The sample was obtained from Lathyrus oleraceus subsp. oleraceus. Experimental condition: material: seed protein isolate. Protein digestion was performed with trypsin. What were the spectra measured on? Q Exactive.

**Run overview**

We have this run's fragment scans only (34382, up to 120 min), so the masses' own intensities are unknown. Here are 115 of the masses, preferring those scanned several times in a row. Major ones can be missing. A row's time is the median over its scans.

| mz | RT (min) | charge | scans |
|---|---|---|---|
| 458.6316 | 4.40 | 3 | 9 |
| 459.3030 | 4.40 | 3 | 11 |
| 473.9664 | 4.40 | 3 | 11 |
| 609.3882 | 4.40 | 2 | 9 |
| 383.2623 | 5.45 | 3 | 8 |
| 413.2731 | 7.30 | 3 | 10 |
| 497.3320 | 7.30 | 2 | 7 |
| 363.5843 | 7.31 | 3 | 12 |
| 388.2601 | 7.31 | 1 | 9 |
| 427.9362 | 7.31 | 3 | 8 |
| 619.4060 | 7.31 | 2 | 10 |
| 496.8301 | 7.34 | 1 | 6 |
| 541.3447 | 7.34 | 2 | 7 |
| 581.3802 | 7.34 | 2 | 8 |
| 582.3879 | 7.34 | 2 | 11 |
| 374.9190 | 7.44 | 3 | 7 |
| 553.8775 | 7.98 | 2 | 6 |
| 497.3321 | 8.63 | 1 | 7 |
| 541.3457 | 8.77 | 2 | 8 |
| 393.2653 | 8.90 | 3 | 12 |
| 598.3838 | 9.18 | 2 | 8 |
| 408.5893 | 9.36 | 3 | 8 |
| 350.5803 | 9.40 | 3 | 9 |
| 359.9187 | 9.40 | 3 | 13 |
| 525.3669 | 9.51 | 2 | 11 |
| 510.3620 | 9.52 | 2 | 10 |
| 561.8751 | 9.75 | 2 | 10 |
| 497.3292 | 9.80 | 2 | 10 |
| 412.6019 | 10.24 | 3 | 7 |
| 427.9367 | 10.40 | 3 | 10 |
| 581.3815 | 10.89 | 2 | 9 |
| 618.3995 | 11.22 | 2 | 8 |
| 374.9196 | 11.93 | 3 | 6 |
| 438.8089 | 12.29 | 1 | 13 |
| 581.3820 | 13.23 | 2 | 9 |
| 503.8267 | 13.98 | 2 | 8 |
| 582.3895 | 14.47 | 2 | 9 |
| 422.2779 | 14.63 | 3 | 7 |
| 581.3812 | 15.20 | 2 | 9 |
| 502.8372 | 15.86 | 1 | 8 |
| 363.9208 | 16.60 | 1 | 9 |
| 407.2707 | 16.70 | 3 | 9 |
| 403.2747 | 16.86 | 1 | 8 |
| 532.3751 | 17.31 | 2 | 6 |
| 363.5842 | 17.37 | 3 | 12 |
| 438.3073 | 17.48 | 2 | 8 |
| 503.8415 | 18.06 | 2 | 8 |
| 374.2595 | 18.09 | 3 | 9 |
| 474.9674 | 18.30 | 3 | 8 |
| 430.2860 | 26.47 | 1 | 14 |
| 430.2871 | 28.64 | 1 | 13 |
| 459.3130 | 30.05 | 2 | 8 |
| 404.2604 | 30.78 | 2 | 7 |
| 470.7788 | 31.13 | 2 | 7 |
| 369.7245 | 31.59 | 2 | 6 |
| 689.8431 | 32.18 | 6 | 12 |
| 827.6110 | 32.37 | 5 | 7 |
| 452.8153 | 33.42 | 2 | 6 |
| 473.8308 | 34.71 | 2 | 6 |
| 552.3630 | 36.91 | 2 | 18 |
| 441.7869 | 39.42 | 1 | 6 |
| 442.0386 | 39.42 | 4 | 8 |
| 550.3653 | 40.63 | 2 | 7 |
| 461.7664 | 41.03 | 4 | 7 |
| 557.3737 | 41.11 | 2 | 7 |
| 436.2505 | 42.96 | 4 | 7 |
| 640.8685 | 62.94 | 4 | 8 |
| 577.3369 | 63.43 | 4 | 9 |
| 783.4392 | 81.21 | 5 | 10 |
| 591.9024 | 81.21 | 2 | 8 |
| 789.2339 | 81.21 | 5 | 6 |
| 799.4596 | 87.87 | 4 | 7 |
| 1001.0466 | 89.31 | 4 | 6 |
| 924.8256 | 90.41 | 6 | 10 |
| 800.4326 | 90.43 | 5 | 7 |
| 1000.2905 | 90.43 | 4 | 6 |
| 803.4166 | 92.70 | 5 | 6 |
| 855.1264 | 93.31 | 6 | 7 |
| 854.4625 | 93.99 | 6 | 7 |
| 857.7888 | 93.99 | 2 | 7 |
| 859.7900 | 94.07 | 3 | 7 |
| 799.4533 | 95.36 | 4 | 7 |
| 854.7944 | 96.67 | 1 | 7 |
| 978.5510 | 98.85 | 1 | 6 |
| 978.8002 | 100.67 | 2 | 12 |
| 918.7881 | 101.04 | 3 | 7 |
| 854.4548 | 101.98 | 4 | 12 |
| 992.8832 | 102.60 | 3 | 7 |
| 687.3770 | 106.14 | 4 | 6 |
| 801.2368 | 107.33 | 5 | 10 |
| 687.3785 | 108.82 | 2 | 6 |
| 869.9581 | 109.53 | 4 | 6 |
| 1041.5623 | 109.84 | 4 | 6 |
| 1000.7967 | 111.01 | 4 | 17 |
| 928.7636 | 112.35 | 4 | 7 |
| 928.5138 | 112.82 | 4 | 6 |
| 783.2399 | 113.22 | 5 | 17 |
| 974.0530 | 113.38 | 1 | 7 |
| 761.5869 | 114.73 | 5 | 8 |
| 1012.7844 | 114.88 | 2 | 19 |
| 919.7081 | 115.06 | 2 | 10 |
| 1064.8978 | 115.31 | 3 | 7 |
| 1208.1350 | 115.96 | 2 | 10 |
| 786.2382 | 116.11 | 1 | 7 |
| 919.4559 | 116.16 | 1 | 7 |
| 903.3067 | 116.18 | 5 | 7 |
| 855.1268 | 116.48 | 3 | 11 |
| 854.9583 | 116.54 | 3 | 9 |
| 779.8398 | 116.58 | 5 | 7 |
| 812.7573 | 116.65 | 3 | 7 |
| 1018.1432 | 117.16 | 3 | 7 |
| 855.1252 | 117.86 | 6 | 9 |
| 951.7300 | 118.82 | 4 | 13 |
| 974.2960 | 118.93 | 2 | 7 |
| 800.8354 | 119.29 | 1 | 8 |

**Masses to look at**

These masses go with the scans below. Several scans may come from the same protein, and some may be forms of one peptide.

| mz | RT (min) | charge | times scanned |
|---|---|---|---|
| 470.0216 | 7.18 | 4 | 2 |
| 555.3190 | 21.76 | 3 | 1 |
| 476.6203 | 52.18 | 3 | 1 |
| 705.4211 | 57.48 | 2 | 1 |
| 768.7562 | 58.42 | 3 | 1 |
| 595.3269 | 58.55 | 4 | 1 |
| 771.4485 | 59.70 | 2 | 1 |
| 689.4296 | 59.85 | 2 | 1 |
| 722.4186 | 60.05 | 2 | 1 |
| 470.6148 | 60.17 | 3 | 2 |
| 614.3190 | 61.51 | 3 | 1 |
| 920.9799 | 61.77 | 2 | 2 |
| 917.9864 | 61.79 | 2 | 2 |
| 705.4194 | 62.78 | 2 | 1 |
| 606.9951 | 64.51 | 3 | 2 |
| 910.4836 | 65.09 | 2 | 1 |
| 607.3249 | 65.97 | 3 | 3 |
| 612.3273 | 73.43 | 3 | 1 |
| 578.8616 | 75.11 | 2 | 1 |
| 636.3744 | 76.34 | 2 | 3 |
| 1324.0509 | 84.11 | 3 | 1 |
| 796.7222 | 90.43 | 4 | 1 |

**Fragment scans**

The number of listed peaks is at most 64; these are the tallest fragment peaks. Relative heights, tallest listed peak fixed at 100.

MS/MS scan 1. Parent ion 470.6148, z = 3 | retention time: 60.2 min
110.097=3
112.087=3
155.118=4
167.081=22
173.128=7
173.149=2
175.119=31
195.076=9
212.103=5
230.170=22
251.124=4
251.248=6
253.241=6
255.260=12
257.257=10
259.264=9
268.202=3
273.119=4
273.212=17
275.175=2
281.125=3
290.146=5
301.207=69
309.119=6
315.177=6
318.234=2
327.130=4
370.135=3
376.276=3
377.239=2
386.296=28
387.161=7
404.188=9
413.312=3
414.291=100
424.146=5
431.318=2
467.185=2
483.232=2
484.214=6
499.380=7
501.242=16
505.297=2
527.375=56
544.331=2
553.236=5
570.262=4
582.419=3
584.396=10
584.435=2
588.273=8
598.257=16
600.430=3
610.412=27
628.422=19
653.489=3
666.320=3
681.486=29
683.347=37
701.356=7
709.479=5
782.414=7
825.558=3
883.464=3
Peaks accounted for: none
Peptide matches: no peptide assigned

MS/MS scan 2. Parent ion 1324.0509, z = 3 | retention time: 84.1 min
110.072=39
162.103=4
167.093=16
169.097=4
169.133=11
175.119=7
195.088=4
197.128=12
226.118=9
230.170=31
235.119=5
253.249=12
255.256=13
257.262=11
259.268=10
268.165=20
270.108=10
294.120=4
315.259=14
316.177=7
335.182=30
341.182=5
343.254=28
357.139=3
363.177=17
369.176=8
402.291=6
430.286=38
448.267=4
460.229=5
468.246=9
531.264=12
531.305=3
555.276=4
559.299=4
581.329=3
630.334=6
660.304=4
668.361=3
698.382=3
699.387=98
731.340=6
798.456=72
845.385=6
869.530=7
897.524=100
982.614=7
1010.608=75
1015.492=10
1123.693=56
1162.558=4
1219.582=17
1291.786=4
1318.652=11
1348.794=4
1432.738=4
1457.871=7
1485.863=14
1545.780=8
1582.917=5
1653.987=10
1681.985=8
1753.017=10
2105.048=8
Peaks accounted for: 110.072 = Imm-H; 167.093 = internal-GH-CO; 169.097 = internal-PA; 169.133 = internal-PV-CO; 175.119 = y1; 195.088 = internal-GH; 197.128 = internal-PV; 226.118 = internal-PAG; 230.170 = whole tag; 235.119 = internal-HP; 268.165 = internal-PVA; 270.108 = internal-PGD; 315.259 = a1; 343.254 = b1; 357.139 = internal-SPGD; 363.177 = internal-PAGH; 369.176 = internal-PGDV; 402.291 = a2; 430.286 = b2; 460.229 = internal-PAGHP; 468.246 = internal-PGDVV; 531.264 = y4; 559.299 = internal-PAGHPV; 581.329 = internal-PGDVVI; 660.304 = y5; 699.387 = b5; 731.340 = y6; 798.456 = b6; 845.385 = y7; 869.530 = a7; 897.524 = b7; 982.614 = a8; 1010.608 = b8; 1015.492 = y9; 1123.693 = b9; 1162.558 = y10; 1219.582 = y11; 1291.786 = b11; 1318.652 = y12; 1348.794 = b12; 1457.871 = a13; 1485.863 = b13; 1545.780 = y14; 1582.917 = b14; 1653.987 = a15; 1681.985 = b15; 1753.017 = b16; 2105.048 = y20
Peptide matches:
* [+229.1629]-LSPGDVVIIPAGHPVAISASSNLNLVGFGINAENNQR	0.99
Protein: a variant or close relative of Convicilin (cvc, Q9M3X6)

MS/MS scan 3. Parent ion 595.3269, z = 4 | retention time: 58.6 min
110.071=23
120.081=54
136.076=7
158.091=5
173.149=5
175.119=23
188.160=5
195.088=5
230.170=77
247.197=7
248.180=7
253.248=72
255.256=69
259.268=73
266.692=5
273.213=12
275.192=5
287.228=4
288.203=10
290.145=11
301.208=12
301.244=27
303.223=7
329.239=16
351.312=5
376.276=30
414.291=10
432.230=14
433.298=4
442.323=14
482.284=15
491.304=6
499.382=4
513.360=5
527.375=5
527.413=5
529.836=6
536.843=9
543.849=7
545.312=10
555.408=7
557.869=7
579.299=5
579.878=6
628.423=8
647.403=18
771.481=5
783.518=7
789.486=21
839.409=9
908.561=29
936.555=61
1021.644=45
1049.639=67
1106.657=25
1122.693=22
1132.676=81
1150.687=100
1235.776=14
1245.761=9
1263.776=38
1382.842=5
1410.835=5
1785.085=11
Peaks accounted for: 110.071 = Imm-H; 120.081 = Imm-F; 158.091 = y1-NH3; 175.119 = y1; 195.088 = internal-GH; 230.170 = whole tag; 288.203 = y2; 432.230 = b2; 482.284 = y4; 579.299 = y5-NH3; 771.481 = b3-H2O; 789.486 = b3; 839.409 = y7; 908.561 = a4; 936.555 = b4; 1021.644 = a5; 1049.639 = b5; 1122.693 = a6; 1132.676 = b6-H2O; 1150.687 = b6; 1235.776 = a7; 1245.761 = b7-H2O; 1263.776 = b7; 1382.842 = a8; 1410.835 = b8
Peptide matches:
* [+229.1629]-SN[+0.9840]K[+229.1629]FLTLFENENGHIR	0.98
Protein: Convicilin (cvc, Q9M3X6) (or a close relative)

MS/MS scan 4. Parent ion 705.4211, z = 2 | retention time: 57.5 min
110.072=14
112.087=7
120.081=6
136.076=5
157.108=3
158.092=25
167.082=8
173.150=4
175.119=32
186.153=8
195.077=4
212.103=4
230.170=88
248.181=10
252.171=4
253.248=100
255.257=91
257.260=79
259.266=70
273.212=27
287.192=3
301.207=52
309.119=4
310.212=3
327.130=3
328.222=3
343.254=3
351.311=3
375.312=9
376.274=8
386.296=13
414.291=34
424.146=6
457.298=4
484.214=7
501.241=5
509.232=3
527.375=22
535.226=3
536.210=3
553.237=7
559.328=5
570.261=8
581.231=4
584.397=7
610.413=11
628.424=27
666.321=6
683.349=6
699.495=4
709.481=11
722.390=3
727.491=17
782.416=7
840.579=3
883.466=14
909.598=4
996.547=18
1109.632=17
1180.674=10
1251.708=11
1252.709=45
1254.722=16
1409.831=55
Peaks accounted for: 112.087 = Imm-R-NH3; 157.108 = y1-H2O; 158.092 = y1-NH3; 175.119 = y1; 230.170 = whole tag; 273.212 = a1; 301.207 = b1; 310.212 = internal-ILT-H2O; 327.130 = internal-PND; 328.222 = internal-ILT; 386.296 = a2; 414.291 = b2; 484.214 = y4-NH3; 501.241 = y4; 527.375 = b3; 553.237 = y5-NH3; 570.261 = y5; 610.413 = b4-H2O; 628.424 = b4; 666.321 = y6-NH3; 683.349 = y6; 699.495 = a5; 709.481 = b5-H2O; 727.491 = b5; 782.416 = y7; 840.579 = b6; 883.466 = y8; 909.598 = b7; 996.547 = y9; 1109.632 = y10; 1409.831 = p
Peptide matches:
* [+229.1629]-AILTVLS[-18.0106]PNDR	0.90
Protein: Convicilin (cvc, Q9M3X6) (or a close relative)

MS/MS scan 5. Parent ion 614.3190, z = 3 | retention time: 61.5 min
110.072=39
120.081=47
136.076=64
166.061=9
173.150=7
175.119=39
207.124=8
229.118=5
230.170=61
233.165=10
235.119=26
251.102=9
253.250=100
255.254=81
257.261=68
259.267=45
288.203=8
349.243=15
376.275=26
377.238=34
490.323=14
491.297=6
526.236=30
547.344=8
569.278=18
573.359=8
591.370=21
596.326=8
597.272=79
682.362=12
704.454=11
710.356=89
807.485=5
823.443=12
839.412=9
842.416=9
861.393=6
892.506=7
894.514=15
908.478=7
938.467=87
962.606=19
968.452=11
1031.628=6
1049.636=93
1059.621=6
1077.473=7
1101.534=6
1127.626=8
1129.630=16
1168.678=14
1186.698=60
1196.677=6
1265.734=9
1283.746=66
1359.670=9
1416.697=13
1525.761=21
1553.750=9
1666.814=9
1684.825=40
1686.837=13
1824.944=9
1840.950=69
Relative to scan 3, the neutral mass is about 537.34 Da lighter. The peaks in common include that scan's y1, y2 and y7.
Peaks accounted for: 110.072 = Imm-H; 120.081 = Imm-F; 175.119 = y1; 230.170 = whole tag; 288.203 = y2; 349.243 = a1; 377.238 = b1; 490.323 = b2; 573.359 = b3-H2O; 591.370 = b3; 596.326 = y5; 704.454 = b4; 839.412 = y7; 1359.670 = b9; 1416.697 = b10; 1525.761 = a11; 1553.750 = b11; 1840.950 = p
Peptide matches:
* [+229.1629]-FLTLFENENGHIR and a sodium ion in place of a proton (+21.982 Da), position not fixed by the fragments	0.75
Protein: Convicilin (cvc, Q9M3X6) (or a close relative), if the peptide is right

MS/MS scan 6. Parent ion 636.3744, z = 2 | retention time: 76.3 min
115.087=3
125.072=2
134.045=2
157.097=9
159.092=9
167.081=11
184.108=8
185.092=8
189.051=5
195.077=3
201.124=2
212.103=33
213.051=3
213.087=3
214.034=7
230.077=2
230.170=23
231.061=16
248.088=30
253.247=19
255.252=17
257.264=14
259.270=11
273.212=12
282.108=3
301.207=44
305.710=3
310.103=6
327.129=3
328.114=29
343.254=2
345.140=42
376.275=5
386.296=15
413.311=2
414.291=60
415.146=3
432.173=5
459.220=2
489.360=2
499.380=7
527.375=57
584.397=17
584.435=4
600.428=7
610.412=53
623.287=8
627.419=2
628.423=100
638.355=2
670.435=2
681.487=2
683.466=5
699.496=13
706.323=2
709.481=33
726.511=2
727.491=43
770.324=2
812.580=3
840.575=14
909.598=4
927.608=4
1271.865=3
Compared with scan 4, the neutral mass is about 138.09 Da lighter. Recurring here: that scan's b1, b2, b3, b4, b5 and b6. Shifted by that mass: scan 4's y5 to 432.173 (y4 here).
Peaks accounted for: 134.045 = y1; 157.097 = internal-SP-CO; 167.081 = internal-SP-H2O; 184.108 = internal-PN-CO; 185.092 = internal-SP; 201.124 = internal-TV; 212.103 = internal-PN; 230.077 = y2-H2O; 230.170 = whole tag; 231.061 = y2-NH3; 248.088 = y2; 273.212 = a1; 301.207 = b1; 327.129 = y3-H2O; 328.114 = y3-NH3; 345.140 = y3; 386.296 = a2; 414.291 = b2; 415.146 = y4-NH3; 432.173 = y4; 499.380 = a3; 527.375 = b3; 600.428 = a4; 610.412 = b4-H2O; 628.423 = b4; 699.496 = a5; 709.481 = b5-H2O; 727.491 = b5; 812.580 = a6; 840.575 = b6; 909.598 = b7-H2O; 927.608 = b7
Peptide matches:
* [+229.1629]-AILTVLSPND	0.99
Protein: Convicilin (cvc, Q9M3X6) (or a close relative)

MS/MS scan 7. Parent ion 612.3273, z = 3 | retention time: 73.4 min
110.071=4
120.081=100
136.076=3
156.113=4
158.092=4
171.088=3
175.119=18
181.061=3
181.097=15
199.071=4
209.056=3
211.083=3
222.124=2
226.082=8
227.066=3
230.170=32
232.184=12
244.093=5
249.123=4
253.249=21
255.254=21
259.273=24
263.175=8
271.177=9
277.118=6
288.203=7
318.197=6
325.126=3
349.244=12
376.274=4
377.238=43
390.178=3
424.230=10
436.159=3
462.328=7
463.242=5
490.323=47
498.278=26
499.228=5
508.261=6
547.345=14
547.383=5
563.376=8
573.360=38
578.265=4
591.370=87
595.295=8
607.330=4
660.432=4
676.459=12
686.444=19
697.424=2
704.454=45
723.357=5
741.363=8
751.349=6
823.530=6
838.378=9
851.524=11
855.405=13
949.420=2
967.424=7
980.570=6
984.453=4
Peaks accounted for: 110.071 = Imm-H; 120.081 = Imm-F; 158.092 = y1-NH3; 175.119 = y1; 211.083 = internal-GH[+15.9949]; 226.082 = internal-EN-H2O; 230.170 = whole tag; 244.093 = internal-EN; 249.123 = internal-FE-CO; 271.177 = y2-NH3; 277.118 = internal-FE; 288.203 = y2; 325.126 = internal-NGH[+15.9949]; 349.244 = a1; 377.238 = b1; 424.230 = y3-NH3; 462.328 = a2; 490.323 = b2; 498.278 = y4; 563.376 = a3; 573.360 = b3-H2O; 591.370 = b3; 595.295 = y5-NH3; 676.459 = a4; 686.444 = b4-H2O; 704.454 = b4; 723.357 = y6-H2O; 741.363 = y6; 823.530 = a5; 838.378 = y7-NH3; 851.524 = b5; 855.405 = y7; 967.424 = y8-NH3; 980.570 = b6; 984.453 = y8
Peptide matches:
* [+229.1629]-FLTLFENENGH[+15.9949]IR	0.75
Protein: Convicilin (cvc, Q9M3X6) (or a close relative), if the peptide is right

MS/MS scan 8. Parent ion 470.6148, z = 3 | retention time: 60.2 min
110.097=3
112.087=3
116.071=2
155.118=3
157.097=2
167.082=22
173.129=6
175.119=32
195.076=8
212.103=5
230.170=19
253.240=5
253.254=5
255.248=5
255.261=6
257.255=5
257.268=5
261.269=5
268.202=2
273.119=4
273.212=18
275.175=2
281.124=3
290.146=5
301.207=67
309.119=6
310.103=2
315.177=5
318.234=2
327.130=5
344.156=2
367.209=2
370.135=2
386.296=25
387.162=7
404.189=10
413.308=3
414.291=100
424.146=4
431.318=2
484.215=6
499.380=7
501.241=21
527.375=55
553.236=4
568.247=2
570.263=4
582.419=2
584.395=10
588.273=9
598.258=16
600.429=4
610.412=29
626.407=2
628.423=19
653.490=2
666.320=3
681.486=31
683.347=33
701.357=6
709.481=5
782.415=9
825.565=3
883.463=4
The same neutral mass as scan 4, at another charge, but 3 min later. Recurring here: that scan's b3, b4, y1, y4, y5, y6, y7 and y8.
Peaks accounted for: 112.087 = Imm-R-NH3; 167.082 = internal-S[-18.0106]P; 175.119 = y1; 212.103 = internal-PN; 230.170 = whole tag; 273.119 = y2-NH3; 273.212 = a1; 281.124 = internal-S[-18.0106]PN; 290.146 = y2; 301.207 = b1; 327.130 = internal-PND; 386.296 = a2; 387.162 = y3-NH3; 404.189 = y3; 414.291 = b2; 484.215 = y4-NH3; 499.380 = a3; 501.241 = y4; 527.375 = b3; 553.236 = y5-NH3; 570.263 = y5; 600.429 = a4; 610.412 = b4-H2O; 628.423 = b4; 666.320 = y6-NH3; 683.347 = y6; 709.481 = b5-H2O; 782.415 = y7; 883.463 = y8
Peptide matches:
* [+229.1629]-AILTVLS[-18.0106]PNDR	0.80
Protein: Convicilin (cvc, Q9M3X6) (or a close relative), if the peptide is right

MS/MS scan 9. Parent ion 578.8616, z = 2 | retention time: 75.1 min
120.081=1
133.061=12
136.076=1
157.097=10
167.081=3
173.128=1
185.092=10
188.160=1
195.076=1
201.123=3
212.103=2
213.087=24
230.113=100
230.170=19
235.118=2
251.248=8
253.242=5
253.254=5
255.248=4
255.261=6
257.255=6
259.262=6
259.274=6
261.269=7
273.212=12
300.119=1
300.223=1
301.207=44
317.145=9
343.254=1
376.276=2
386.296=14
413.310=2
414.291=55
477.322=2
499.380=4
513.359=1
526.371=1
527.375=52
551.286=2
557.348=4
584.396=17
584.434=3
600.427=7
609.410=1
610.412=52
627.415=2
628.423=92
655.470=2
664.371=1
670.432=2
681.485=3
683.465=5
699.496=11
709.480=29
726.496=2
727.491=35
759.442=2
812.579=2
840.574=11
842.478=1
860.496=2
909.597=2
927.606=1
Compared with scan 6, the neutral mass is about 115.03 Da lighter. Shared peaks include that scan's b1, b2, b3, b4, b5, b6 and b7. Moved by the same mass: scan 6's y2 to 133.061 (y1 here), y3 to 230.113 (y2 here), y4 to 317.145 (y3 here).
Peaks accounted for: 133.061 = y1; 157.097 = internal-SP-CO; 167.081 = internal-SP-H2O; 173.128 = internal-TV-CO; 185.092 = internal-SP; 201.123 = internal-TV; 212.103 = y2-H2O; 213.087 = y2-NH3; 230.113 = y2; 230.170 = whole tag; 273.212 = a1; 300.119 = y3-NH3; 301.207 = b1; 317.145 = y3; 386.296 = a2; 414.291 = b2; 499.380 = a3; 527.375 = b3; 600.427 = a4; 610.412 = b4-H2O; 628.423 = b4; 699.496 = a5; 709.480 = b5-H2O; 727.491 = b5; 812.579 = a6; 840.574 = b6; 909.597 = b7-H2O; 927.606 = b7
Peptide matches:
* [+229.1629]-AILTVLSPN	0.99
Protein: Convicilin (cvc, Q9M3X6) (or a close relative)

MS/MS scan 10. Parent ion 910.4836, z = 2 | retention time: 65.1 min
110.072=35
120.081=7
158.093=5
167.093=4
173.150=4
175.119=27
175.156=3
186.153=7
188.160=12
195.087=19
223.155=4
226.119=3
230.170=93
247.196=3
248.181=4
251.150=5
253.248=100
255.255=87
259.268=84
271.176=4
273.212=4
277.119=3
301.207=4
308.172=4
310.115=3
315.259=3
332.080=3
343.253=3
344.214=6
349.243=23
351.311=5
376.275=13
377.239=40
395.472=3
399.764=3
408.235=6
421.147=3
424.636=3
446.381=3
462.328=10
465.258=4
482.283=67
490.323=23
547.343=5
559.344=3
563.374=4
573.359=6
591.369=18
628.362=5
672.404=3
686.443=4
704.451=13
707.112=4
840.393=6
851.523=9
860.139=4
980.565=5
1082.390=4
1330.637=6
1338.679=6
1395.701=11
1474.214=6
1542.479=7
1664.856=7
Peaks accounted for: 110.072 = Imm-H; 120.081 = Imm-F; 158.093 = y1-NH3; 175.119 = y1; 230.170 = whole tag; 271.176 = y2-NH3; 308.172 = internal-GHI; 310.115 = internal-N[+0.9840]GH; 349.243 = a1; 377.239 = b1; 408.235 = y3-NH3; 462.328 = a2; 465.258 = y4-NH3; 482.283 = y4; 490.323 = b2; 563.374 = a3; 573.359 = b3-H2O; 591.369 = b3; 686.443 = b4-H2O; 704.451 = b4; 840.393 = y7; 851.523 = b5; 980.565 = b6; 1330.637 = y11; 1338.679 = b9; 1395.701 = b10
Peptide matches:
* [+229.1629]-FLTLFENEN[+0.9840]GHIR	0.99
Protein: Convicilin (cvc, Q9M3X6) (or a close relative)

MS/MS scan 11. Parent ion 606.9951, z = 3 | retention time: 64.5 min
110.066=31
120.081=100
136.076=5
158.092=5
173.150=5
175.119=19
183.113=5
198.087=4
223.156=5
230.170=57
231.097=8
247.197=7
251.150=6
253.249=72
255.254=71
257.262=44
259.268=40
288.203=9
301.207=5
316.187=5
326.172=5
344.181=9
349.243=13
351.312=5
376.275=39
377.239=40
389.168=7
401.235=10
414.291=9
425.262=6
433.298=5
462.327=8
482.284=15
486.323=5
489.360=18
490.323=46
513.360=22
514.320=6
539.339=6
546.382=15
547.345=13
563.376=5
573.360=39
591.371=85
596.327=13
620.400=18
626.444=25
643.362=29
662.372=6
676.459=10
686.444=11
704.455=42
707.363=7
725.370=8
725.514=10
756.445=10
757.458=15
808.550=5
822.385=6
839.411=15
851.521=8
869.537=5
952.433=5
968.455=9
Relative to scan 10, the neutral mass is about 0.99 Da lighter. The peaks in common include that scan's b1, b2, b3, b4, b5, y1 and y4. Shifted by that mass: scan 10's y7 to 839.411.
Peaks accounted for: 120.081 = Imm-F; 158.092 = y1-NH3; 175.119 = y1; 223.156 = internal-HI-CO; 230.170 = whole tag; 251.150 = internal-HI; 288.203 = y2; 349.243 = a1; 377.239 = b1; 425.262 = y3; 462.327 = a2; 482.284 = y4; 490.323 = b2; 563.376 = a3; 573.360 = b3-H2O; 591.371 = b3; 596.327 = y5; 676.459 = a4; 686.444 = b4-H2O; 704.455 = b4; 707.363 = y6-H2O; 725.370 = y6; 822.385 = y7-NH3; 839.411 = y7; 851.521 = b5; 968.455 = y8
Peptide matches:
* [+229.1629]-FLTLFENENGHIR	0.99
Protein: Convicilin (cvc, Q9M3X6) (or a close relative)

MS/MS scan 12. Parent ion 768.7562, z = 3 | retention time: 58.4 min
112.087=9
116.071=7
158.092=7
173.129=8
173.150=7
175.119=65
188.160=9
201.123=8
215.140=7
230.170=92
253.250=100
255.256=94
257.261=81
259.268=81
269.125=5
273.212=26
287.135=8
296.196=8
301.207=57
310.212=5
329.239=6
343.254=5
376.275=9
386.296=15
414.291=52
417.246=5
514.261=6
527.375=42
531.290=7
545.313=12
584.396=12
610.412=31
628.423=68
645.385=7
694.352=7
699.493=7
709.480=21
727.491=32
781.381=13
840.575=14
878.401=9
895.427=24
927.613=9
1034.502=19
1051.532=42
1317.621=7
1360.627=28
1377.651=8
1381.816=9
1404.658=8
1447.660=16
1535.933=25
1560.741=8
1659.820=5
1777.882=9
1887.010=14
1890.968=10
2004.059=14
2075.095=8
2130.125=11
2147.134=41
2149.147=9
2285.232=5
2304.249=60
Compared with scan 6, this peptide measures about 1032.51 Da heavier. Recurring here: that scan's b1, b2, b3, b4, b5, b6 and b7. Moved by the same mass: that scan's y3 to 1377.651 (y11 here).
Peaks accounted for: 112.087 = Imm-R-NH3; 158.092 = y1-NH3; 173.129 = internal-TV-CO; 175.119 = y1; 201.123 = internal-TV; 215.140 = internal-LT; 230.170 = whole tag; 273.212 = a1; 287.135 = y2-NH3; 301.207 = b1; 386.296 = a2; 414.291 = b2; 417.246 = y3; 514.261 = y4-NH3; 527.375 = b3; 531.290 = y4; 610.412 = b4-H2O; 628.423 = b4; 694.352 = y5; 699.493 = a5; 709.480 = b5-H2O; 727.491 = b5; 781.381 = y6; 840.575 = b6; 878.401 = y7-NH3; 895.427 = y7; 927.613 = b7; 1034.502 = y8-NH3; 1051.532 = y8; 1360.627 = y11-NH3; 1377.651 = y11; 1447.660 = y12-NH3; 1560.741 = y13-NH3; 1659.820 = y14-NH3; 1777.882 = y15; 1890.968 = y16; 2004.059 = y17; 2130.125 = b17; 2304.249 = p
Peptide matches:
* [+229.1629]-AILTVLSPNDRNSYNLER	0.99
Protein: Convicilin (cvc, Q9M3X6) (or a close relative)

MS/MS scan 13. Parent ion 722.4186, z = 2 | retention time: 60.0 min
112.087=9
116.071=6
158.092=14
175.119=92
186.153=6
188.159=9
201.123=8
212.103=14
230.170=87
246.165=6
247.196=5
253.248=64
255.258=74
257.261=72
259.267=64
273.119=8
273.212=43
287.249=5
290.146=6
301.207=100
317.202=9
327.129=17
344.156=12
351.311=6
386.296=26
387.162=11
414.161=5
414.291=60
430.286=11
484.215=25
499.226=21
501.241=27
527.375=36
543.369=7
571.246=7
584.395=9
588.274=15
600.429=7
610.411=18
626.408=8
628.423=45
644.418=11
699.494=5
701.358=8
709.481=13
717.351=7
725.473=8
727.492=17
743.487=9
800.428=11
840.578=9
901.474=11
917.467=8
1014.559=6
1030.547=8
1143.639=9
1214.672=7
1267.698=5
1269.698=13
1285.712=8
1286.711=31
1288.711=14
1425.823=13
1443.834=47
Peaks accounted for: none
Peptide matches: not identified

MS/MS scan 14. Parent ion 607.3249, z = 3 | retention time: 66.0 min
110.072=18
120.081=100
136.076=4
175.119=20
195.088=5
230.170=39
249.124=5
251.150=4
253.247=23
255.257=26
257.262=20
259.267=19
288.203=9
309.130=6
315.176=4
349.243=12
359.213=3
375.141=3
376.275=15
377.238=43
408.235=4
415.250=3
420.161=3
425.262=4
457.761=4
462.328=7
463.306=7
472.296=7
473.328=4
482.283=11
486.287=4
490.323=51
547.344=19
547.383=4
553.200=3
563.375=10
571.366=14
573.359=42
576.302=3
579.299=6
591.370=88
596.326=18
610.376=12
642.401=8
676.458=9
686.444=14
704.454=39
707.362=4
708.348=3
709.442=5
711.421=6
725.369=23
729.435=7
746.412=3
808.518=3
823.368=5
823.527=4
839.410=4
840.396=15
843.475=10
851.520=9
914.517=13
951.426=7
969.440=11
The same neutral mass as scan 10, at another charge. A modification may sit on another residue here, which would move the fragments between the two sites. Shared peaks include that scan's b1, b2, b3, b4, b5, y1, y4 and y7.
Peaks accounted for: 110.072 = Imm-H; 120.081 = Imm-F; 175.119 = y1; 195.088 = internal-GH; 230.170 = whole tag; 251.150 = internal-HI; 288.203 = y2; 309.130 = internal-NGH; 349.243 = a1; 377.238 = b1; 408.235 = y3-NH3; 425.262 = y3; 462.328 = a2; 482.283 = y4; 490.323 = b2; 563.375 = a3; 573.359 = b3-H2O; 579.299 = y5-NH3; 591.370 = b3; 596.326 = y5; 676.458 = a4; 686.444 = b4-H2O; 704.454 = b4; 707.362 = y6-H2O; 708.348 = y6-NH3; 725.369 = y6; 823.368 = y7-NH3; 823.527 = a5; 840.396 = y7; 851.520 = b5; 951.426 = y8-H2O; 969.440 = y8
Peptide matches:
* [+229.1629]-FLTLFEN[+0.9840]ENGHIR	0.99
Protein: Convicilin (cvc, Q9M3X6) (or a close relative)

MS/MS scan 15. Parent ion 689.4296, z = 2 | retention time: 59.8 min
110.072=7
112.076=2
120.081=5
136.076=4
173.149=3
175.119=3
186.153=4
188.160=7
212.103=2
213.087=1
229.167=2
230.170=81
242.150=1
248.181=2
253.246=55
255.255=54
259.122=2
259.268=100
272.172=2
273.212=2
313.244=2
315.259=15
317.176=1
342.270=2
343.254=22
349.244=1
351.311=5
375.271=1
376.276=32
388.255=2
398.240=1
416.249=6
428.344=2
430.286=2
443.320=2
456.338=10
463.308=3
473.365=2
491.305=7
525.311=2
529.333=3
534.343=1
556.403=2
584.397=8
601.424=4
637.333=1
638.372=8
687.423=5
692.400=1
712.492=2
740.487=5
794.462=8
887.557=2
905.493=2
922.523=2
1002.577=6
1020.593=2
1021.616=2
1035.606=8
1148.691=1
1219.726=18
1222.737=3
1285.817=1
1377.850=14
Peaks accounted for: 120.081 = Imm-F; 230.170 = whole tag; 315.259 = a1; 343.254 = b1; 376.276 = y1; 428.344 = a2; 456.338 = b2; 491.305 = y2; 556.403 = a3; 584.397 = b3; 638.372 = y3; 740.487 = b4; 794.462 = y4; 887.557 = b5; 905.493 = y5-NH3; 922.523 = y5; 1002.577 = b6; 1035.606 = y6; 1377.850 = p
Peptide matches:
* [+229.1629]-LLQRFDK[+229.1629]	0.90
Protein: Convicilin (cvc, Q9M3X6)

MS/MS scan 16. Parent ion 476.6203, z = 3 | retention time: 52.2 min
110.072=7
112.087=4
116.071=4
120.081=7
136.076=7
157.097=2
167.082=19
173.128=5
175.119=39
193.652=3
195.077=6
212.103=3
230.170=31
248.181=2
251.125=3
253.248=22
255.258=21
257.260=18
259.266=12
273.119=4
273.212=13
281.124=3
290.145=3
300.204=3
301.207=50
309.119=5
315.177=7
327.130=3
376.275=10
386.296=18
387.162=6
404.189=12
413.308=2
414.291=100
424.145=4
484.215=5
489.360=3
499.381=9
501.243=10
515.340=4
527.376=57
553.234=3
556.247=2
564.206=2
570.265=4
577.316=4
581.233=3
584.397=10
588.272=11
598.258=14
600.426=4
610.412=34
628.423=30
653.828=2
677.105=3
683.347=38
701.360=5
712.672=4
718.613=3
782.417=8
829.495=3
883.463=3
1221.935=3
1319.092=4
Compared with scan 4, the neutral mass is about 18.01 Da heavier. Shared peaks include scan 4's b1, b2, b3, b4, y1 and y4. Shifted by that mass: scan 4's y5 to 588.272, y6 to 701.360.
Peaks accounted for: 112.087 = Imm-R-NH3; 175.119 = y1; 212.103 = internal-PN; 230.170 = whole tag; 251.125 = y4 2+; 273.119 = y2-NH3; 273.212 = a1; 290.145 = y2; 301.207 = b1; 327.130 = internal-PND; 386.296 = a2; 387.162 = y3-NH3; 404.189 = y3; 414.291 = b2; 484.215 = y4-NH3; 499.381 = a3; 501.243 = y4; 527.376 = b3; 570.265 = y5-H2O; 588.272 = y5; 600.426 = a4; 610.412 = b4-H2O; 628.423 = b4; 683.347 = y6-H2O; 701.360 = y6; 782.417 = y7-H2O; 883.463 = y8-H2O
Peptide matches:
* [+229.1629]-AILTVLSPNDR	0.99
Protein: Convicilin (cvc, Q9M3X6) (or a close relative)

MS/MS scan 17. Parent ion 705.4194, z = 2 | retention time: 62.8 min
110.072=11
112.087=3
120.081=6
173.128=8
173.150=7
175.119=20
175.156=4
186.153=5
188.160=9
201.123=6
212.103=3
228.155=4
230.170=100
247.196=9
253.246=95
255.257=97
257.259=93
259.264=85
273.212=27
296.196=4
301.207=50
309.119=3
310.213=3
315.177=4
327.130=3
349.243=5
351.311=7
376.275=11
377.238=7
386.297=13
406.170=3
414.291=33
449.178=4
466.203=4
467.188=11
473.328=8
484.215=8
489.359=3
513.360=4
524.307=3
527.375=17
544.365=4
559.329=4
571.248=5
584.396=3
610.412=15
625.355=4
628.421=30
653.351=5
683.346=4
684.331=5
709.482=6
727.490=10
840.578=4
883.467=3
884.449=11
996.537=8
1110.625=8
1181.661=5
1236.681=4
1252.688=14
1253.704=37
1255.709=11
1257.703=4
Same precursor as scan 4, but 5 min later. A modification may sit on another residue here, which would move the fragments between the two sites. The peaks in common include scan 4's b3, b4, b5, b6, y1, y6, y8 and y9.
Peaks accounted for: 112.087 = Imm-R-NH3; 175.119 = y1; 230.170 = whole tag; 273.212 = a1; 301.207 = b1; 309.119 = internal-PND[-18.0106]; 386.297 = a2; 414.291 = b2; 466.203 = y4-NH3; 527.375 = b3; 610.412 = b4-H2O; 628.421 = b4; 683.346 = y6; 709.482 = b5-H2O; 727.490 = b5; 840.578 = b6; 883.467 = y8; 996.537 = y9
Peptide matches:
* [+229.1629]-AILTVLSPND[-18.0106]R	0.50
* [+229.1629]-AILTVLS[-18.0106]PNDR	0.35
Protein: Convicilin (cvc, Q9M3X6) (or a close relative)

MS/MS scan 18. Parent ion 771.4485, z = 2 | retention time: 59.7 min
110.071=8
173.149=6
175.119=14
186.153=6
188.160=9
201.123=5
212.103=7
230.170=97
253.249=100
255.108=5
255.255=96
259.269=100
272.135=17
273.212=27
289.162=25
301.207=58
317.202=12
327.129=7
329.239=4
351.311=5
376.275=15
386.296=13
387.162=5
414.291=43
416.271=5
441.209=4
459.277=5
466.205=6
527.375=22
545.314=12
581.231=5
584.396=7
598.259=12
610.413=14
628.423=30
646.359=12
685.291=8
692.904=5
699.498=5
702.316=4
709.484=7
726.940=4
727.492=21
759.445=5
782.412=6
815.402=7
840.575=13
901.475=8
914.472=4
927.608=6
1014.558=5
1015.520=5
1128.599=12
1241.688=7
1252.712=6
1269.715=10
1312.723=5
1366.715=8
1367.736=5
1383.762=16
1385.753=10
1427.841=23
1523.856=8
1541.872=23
Compared with scan 16, the neutral mass is about 114.04 Da heavier. Shared peaks include scan 16's b1, b2, b3 and b4. Moved by the same mass: that scan's y1 to 289.162 (y2 here), y5 to 702.316 (y6 here), y6 to 815.402 (y7 here).
Peaks accounted for: 230.170 = whole tag; 272.135 = y2-NH3; 273.212 = a1; 289.162 = y2; 301.207 = b1; 327.129 = internal-PND; 386.296 = a2; 387.162 = y3-NH3; 414.291 = b2; 527.375 = b3; 598.259 = y5-NH3; 610.413 = b4-H2O; 628.423 = b4; 685.291 = y6-NH3; 699.498 = a5; 702.316 = y6; 709.484 = b5-H2O; 727.492 = b5; 815.402 = y7; 840.575 = b6; 914.472 = y8; 927.608 = b7; 1015.520 = y9; 1128.599 = y10; 1241.688 = y11
Peptide matches:
* [+229.1629]-AILTVLSPNDRN	0.99
Protein: Convicilin (cvc, Q9M3X6) (or a close relative)

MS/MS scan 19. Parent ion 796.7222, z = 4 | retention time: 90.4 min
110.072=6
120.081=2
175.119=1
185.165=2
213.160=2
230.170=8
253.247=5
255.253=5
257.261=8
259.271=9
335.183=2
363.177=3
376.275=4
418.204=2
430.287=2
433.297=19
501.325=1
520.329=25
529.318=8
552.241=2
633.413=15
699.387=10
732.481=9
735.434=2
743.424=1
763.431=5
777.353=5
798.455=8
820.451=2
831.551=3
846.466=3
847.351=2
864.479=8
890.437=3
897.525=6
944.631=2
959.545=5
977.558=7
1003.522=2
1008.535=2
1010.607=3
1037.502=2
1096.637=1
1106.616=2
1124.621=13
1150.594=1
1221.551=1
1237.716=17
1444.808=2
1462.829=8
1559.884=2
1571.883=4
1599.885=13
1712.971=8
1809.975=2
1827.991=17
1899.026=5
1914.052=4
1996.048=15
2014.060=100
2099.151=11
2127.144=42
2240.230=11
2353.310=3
Peaks accounted for: 110.072 = Imm-H; 120.081 = Imm-F; 185.165 = internal-LV-CO; 213.160 = internal-LV; 230.170 = whole tag; 363.177 = internal-PQH; 376.275 = y1; 433.297 = y2; 501.325 = a2; 520.329 = y3; 529.318 = b2; 633.413 = y4; 732.481 = y5; 735.434 = a4; 763.431 = b4; 831.551 = y6; 846.466 = b5-H2O; 864.479 = b5; 944.631 = y7; 959.545 = b6-H2O; 977.558 = b6; 1096.637 = a7; 1106.616 = b7-H2O; 1124.621 = b7; 1237.716 = b8; 1444.808 = b10-H2O; 1462.829 = b10; 1571.883 = a11; 1599.885 = b11; 1712.971 = b12; 1809.975 = b13-H2O; 1827.991 = b13; 1899.026 = b14; 1996.048 = b15-H2O; 2014.060 = b15; 2099.151 = a16; 2127.144 = b16; 2240.230 = b17; 2353.310 = b18
Peptide matches:
* [+229.1629]-AK[+100.0160]PHTIFLPQHIDADLILVVLSGK[+229.1629]	0.90
Protein: Convicilin (cvc, Q9M3X6)

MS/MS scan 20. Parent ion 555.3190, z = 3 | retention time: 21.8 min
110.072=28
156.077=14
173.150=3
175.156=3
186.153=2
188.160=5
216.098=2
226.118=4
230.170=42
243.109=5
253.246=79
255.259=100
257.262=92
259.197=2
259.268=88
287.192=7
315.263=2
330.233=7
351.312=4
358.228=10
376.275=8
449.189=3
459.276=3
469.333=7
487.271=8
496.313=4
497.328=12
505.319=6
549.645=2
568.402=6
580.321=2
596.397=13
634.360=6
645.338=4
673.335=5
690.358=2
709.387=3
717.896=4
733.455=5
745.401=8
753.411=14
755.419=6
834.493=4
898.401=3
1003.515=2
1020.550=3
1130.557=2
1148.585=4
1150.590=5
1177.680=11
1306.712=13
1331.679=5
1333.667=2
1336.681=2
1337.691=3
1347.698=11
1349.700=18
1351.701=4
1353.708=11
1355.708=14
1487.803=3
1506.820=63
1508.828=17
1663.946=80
Peaks accounted for: 230.170 = whole tag; 330.233 = a1; 358.228 = b1; 376.275 = y1; 459.276 = a2; 487.271 = b2; 496.313 = y4 2+; 505.319 = y2; 549.645 = p-NH3 3+; 580.321 = b6 2+; 634.360 = y3; 645.338 = a4; 673.335 = b4; 1177.680 = y6; 1663.946 = p
Peptide matches:
* [+229.1629]-QEGEK[+229.1629]EEK[+229.1629]	0.90
Protein: Convicilin (cvc, Q9M3X6) (or a close relative)

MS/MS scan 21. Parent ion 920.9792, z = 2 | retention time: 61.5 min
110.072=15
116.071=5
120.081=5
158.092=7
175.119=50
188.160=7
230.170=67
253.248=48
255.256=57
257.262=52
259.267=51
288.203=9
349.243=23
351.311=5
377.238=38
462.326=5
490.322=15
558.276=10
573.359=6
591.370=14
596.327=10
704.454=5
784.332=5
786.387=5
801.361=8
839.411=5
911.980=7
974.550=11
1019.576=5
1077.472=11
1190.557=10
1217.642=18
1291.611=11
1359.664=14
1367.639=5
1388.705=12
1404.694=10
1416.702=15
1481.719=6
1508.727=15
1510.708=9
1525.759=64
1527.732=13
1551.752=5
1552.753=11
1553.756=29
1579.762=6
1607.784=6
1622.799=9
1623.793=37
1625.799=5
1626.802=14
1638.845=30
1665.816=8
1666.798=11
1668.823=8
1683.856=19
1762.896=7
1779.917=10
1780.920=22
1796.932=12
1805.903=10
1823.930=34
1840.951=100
Compared with scan 11, the neutral mass is about 21.98 Da heavier. Recurring here: scan 11's b1, b2, b3, b4, y1, y2, y5 and y7.
Peaks accounted for: 110.072 = Imm-H; 120.081 = Imm-F; 158.092 = y1-NH3; 175.119 = y1; 230.170 = whole tag; 288.203 = y2; 349.243 = a1; 377.238 = b1; 462.326 = a2; 490.322 = b2; 573.359 = b3-H2O; 591.370 = b3; 596.327 = y5; 704.454 = b4; 839.411 = y7; 911.980 = p-H2O 2+; 1359.664 = b9; 1388.705 = a10; 1416.702 = b10; 1525.759 = a11; 1553.756 = b11; 1840.951 = p
Peptide matches:
* [+229.1629]-FLTLFENENGHIR and a sodium ion in place of a proton (+21.982 Da), position not fixed by the fragments	0.90
Protein: Convicilin (cvc, Q9M3X6) (or a close relative)

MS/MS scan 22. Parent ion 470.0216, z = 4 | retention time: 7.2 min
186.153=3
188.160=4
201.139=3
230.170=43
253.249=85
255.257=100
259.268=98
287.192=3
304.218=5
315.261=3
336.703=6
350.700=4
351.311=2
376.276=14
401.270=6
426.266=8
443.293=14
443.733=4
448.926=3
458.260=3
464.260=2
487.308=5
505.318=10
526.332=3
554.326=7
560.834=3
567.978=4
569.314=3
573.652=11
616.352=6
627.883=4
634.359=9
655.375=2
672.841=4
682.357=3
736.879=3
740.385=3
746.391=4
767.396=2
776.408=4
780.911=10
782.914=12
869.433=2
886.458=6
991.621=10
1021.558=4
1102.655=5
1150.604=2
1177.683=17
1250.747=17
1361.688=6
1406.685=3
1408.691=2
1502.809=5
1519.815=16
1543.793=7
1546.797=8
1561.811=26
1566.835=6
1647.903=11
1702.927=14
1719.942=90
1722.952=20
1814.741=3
Against scan 20, the neutral mass is about 213.12 Da heavier. The peaks in common include scan 20's y1, y2, y3 and y6. Shifted by that mass: scan 20's b4 to 886.458 (b6 here).
Peaks accounted for: 230.170 = whole tag; 287.192 = b1; 350.700 = b4 2+; 376.276 = y1; 426.266 = b2-NH3; 443.293 = b2; 443.733 = b6 2+; 458.260 = b8 3+; 487.308 = y2-H2O; 505.318 = y2; 554.326 = b3-NH3; 560.834 = y5 2+; 616.352 = y3-H2O; 634.359 = y3; 740.385 = b5-NH3; 869.433 = b6-NH3; 886.458 = b6; 991.621 = y4; 1102.655 = y5-H2O; 1177.683 = y6
Peptide matches:
* [+229.1629]-GRQEGEK[+229.1629]EEK[+229.1629]	0.99
Protein: Convicilin (cvc, Q9M3X6) (or a close relative)

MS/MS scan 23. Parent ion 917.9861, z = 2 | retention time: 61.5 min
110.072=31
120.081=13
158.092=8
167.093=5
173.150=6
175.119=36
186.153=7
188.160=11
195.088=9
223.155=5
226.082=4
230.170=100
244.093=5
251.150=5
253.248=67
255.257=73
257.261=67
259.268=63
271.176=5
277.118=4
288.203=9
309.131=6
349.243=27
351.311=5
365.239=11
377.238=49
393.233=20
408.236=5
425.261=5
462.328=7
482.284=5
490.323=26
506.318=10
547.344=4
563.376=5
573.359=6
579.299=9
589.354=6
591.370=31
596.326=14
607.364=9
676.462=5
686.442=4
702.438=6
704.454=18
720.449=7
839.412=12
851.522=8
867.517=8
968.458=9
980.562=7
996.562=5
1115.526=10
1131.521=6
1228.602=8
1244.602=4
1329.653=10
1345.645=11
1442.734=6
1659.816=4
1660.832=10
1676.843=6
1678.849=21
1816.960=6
Peaks accounted for: none
Peptide matches: unassigned

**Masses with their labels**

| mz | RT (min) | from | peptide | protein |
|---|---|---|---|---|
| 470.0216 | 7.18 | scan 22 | [+229.1629]-GRQEGEK[+229.1629]EEK[+229.1629] | cvc (or a close relative) |
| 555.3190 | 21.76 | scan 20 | [+229.1629]-QEGEK[+229.1629]EEK[+229.1629] | cvc (or a close relative) |
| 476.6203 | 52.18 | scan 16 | [+229.1629]-AILTVLSPNDR | cvc (or a close relative) |
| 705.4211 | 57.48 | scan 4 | [+229.1629]-AILTVLS[-18.0106]PNDR | cvc (or a close relative) |
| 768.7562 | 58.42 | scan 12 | [+229.1629]-AILTVLSPNDRNSYNLER | cvc (or a close relative) |
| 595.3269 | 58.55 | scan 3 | [+229.1629]-SN[+0.9840]K[+229.1629]FLTLFENENGHIR | cvc (or a close relative) |
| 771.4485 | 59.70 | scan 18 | [+229.1629]-AILTVLSPNDRN | cvc (or a close relative) |
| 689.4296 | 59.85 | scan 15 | [+229.1629]-LLQRFDK[+229.1629] | cvc |
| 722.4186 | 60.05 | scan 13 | not assigned | - |
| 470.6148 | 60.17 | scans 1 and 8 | [+229.1629]-AILTVLS[-18.0106]PNDR (uncertain) | cvc (or a close relative), if the peptide is right |
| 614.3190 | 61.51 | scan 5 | [+229.1629]-FLTLFENENGHIR and a sodium ion in place of a proton (+21.982 Da), position not fixed by the fragments (uncertain) | cvc (or a close relative), if the peptide is right |
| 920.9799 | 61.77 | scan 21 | [+229.1629]-FLTLFENENGHIR, carrying a sodium ion in place of a proton (+21.982 Da) at an undetermined site | cvc (or a close relative) |
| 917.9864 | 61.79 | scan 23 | not assigned | - |
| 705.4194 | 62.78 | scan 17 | [+229.1629]-AILTVLSPND[-18.0106]R (site uncertain) | cvc (or a close relative) |
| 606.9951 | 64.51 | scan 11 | [+229.1629]-FLTLFENENGHIR | cvc (or a close relative) |
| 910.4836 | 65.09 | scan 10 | [+229.1629]-FLTLFENEN[+0.9840]GHIR | cvc (or a close relative) |
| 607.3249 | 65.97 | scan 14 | [+229.1629]-FLTLFEN[+0.9840]ENGHIR | cvc (or a close relative) |
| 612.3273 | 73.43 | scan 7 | [+229.1629]-FLTLFENENGH[+15.9949]IR (uncertain) | cvc (or a close relative), if the peptide is right |
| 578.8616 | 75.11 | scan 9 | [+229.1629]-AILTVLSPN | cvc (or a close relative) |
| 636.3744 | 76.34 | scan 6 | [+229.1629]-AILTVLSPND | cvc (or a close relative) |
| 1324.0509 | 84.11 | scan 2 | [+229.1629]-LSPGDVVIIPAGHPVAISASSNLNLVGFGINAENNQR | a variant or close relative of cvc |
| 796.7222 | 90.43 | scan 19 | [+229.1629]-AK[+100.0160]PHTIFLPQHIDADLILVVLSGK[+229.1629] | cvc |

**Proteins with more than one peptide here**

- Scans 2, 3, 4, 6, 9, 10, 11, 12, 14, 15, 16, 17, 18, 19, 20, 21 and 22: 12 peptides of Convicilin (cvc, Q9M3X6) or of its close relatives. Scans 5, 7 and 8 may belong here too.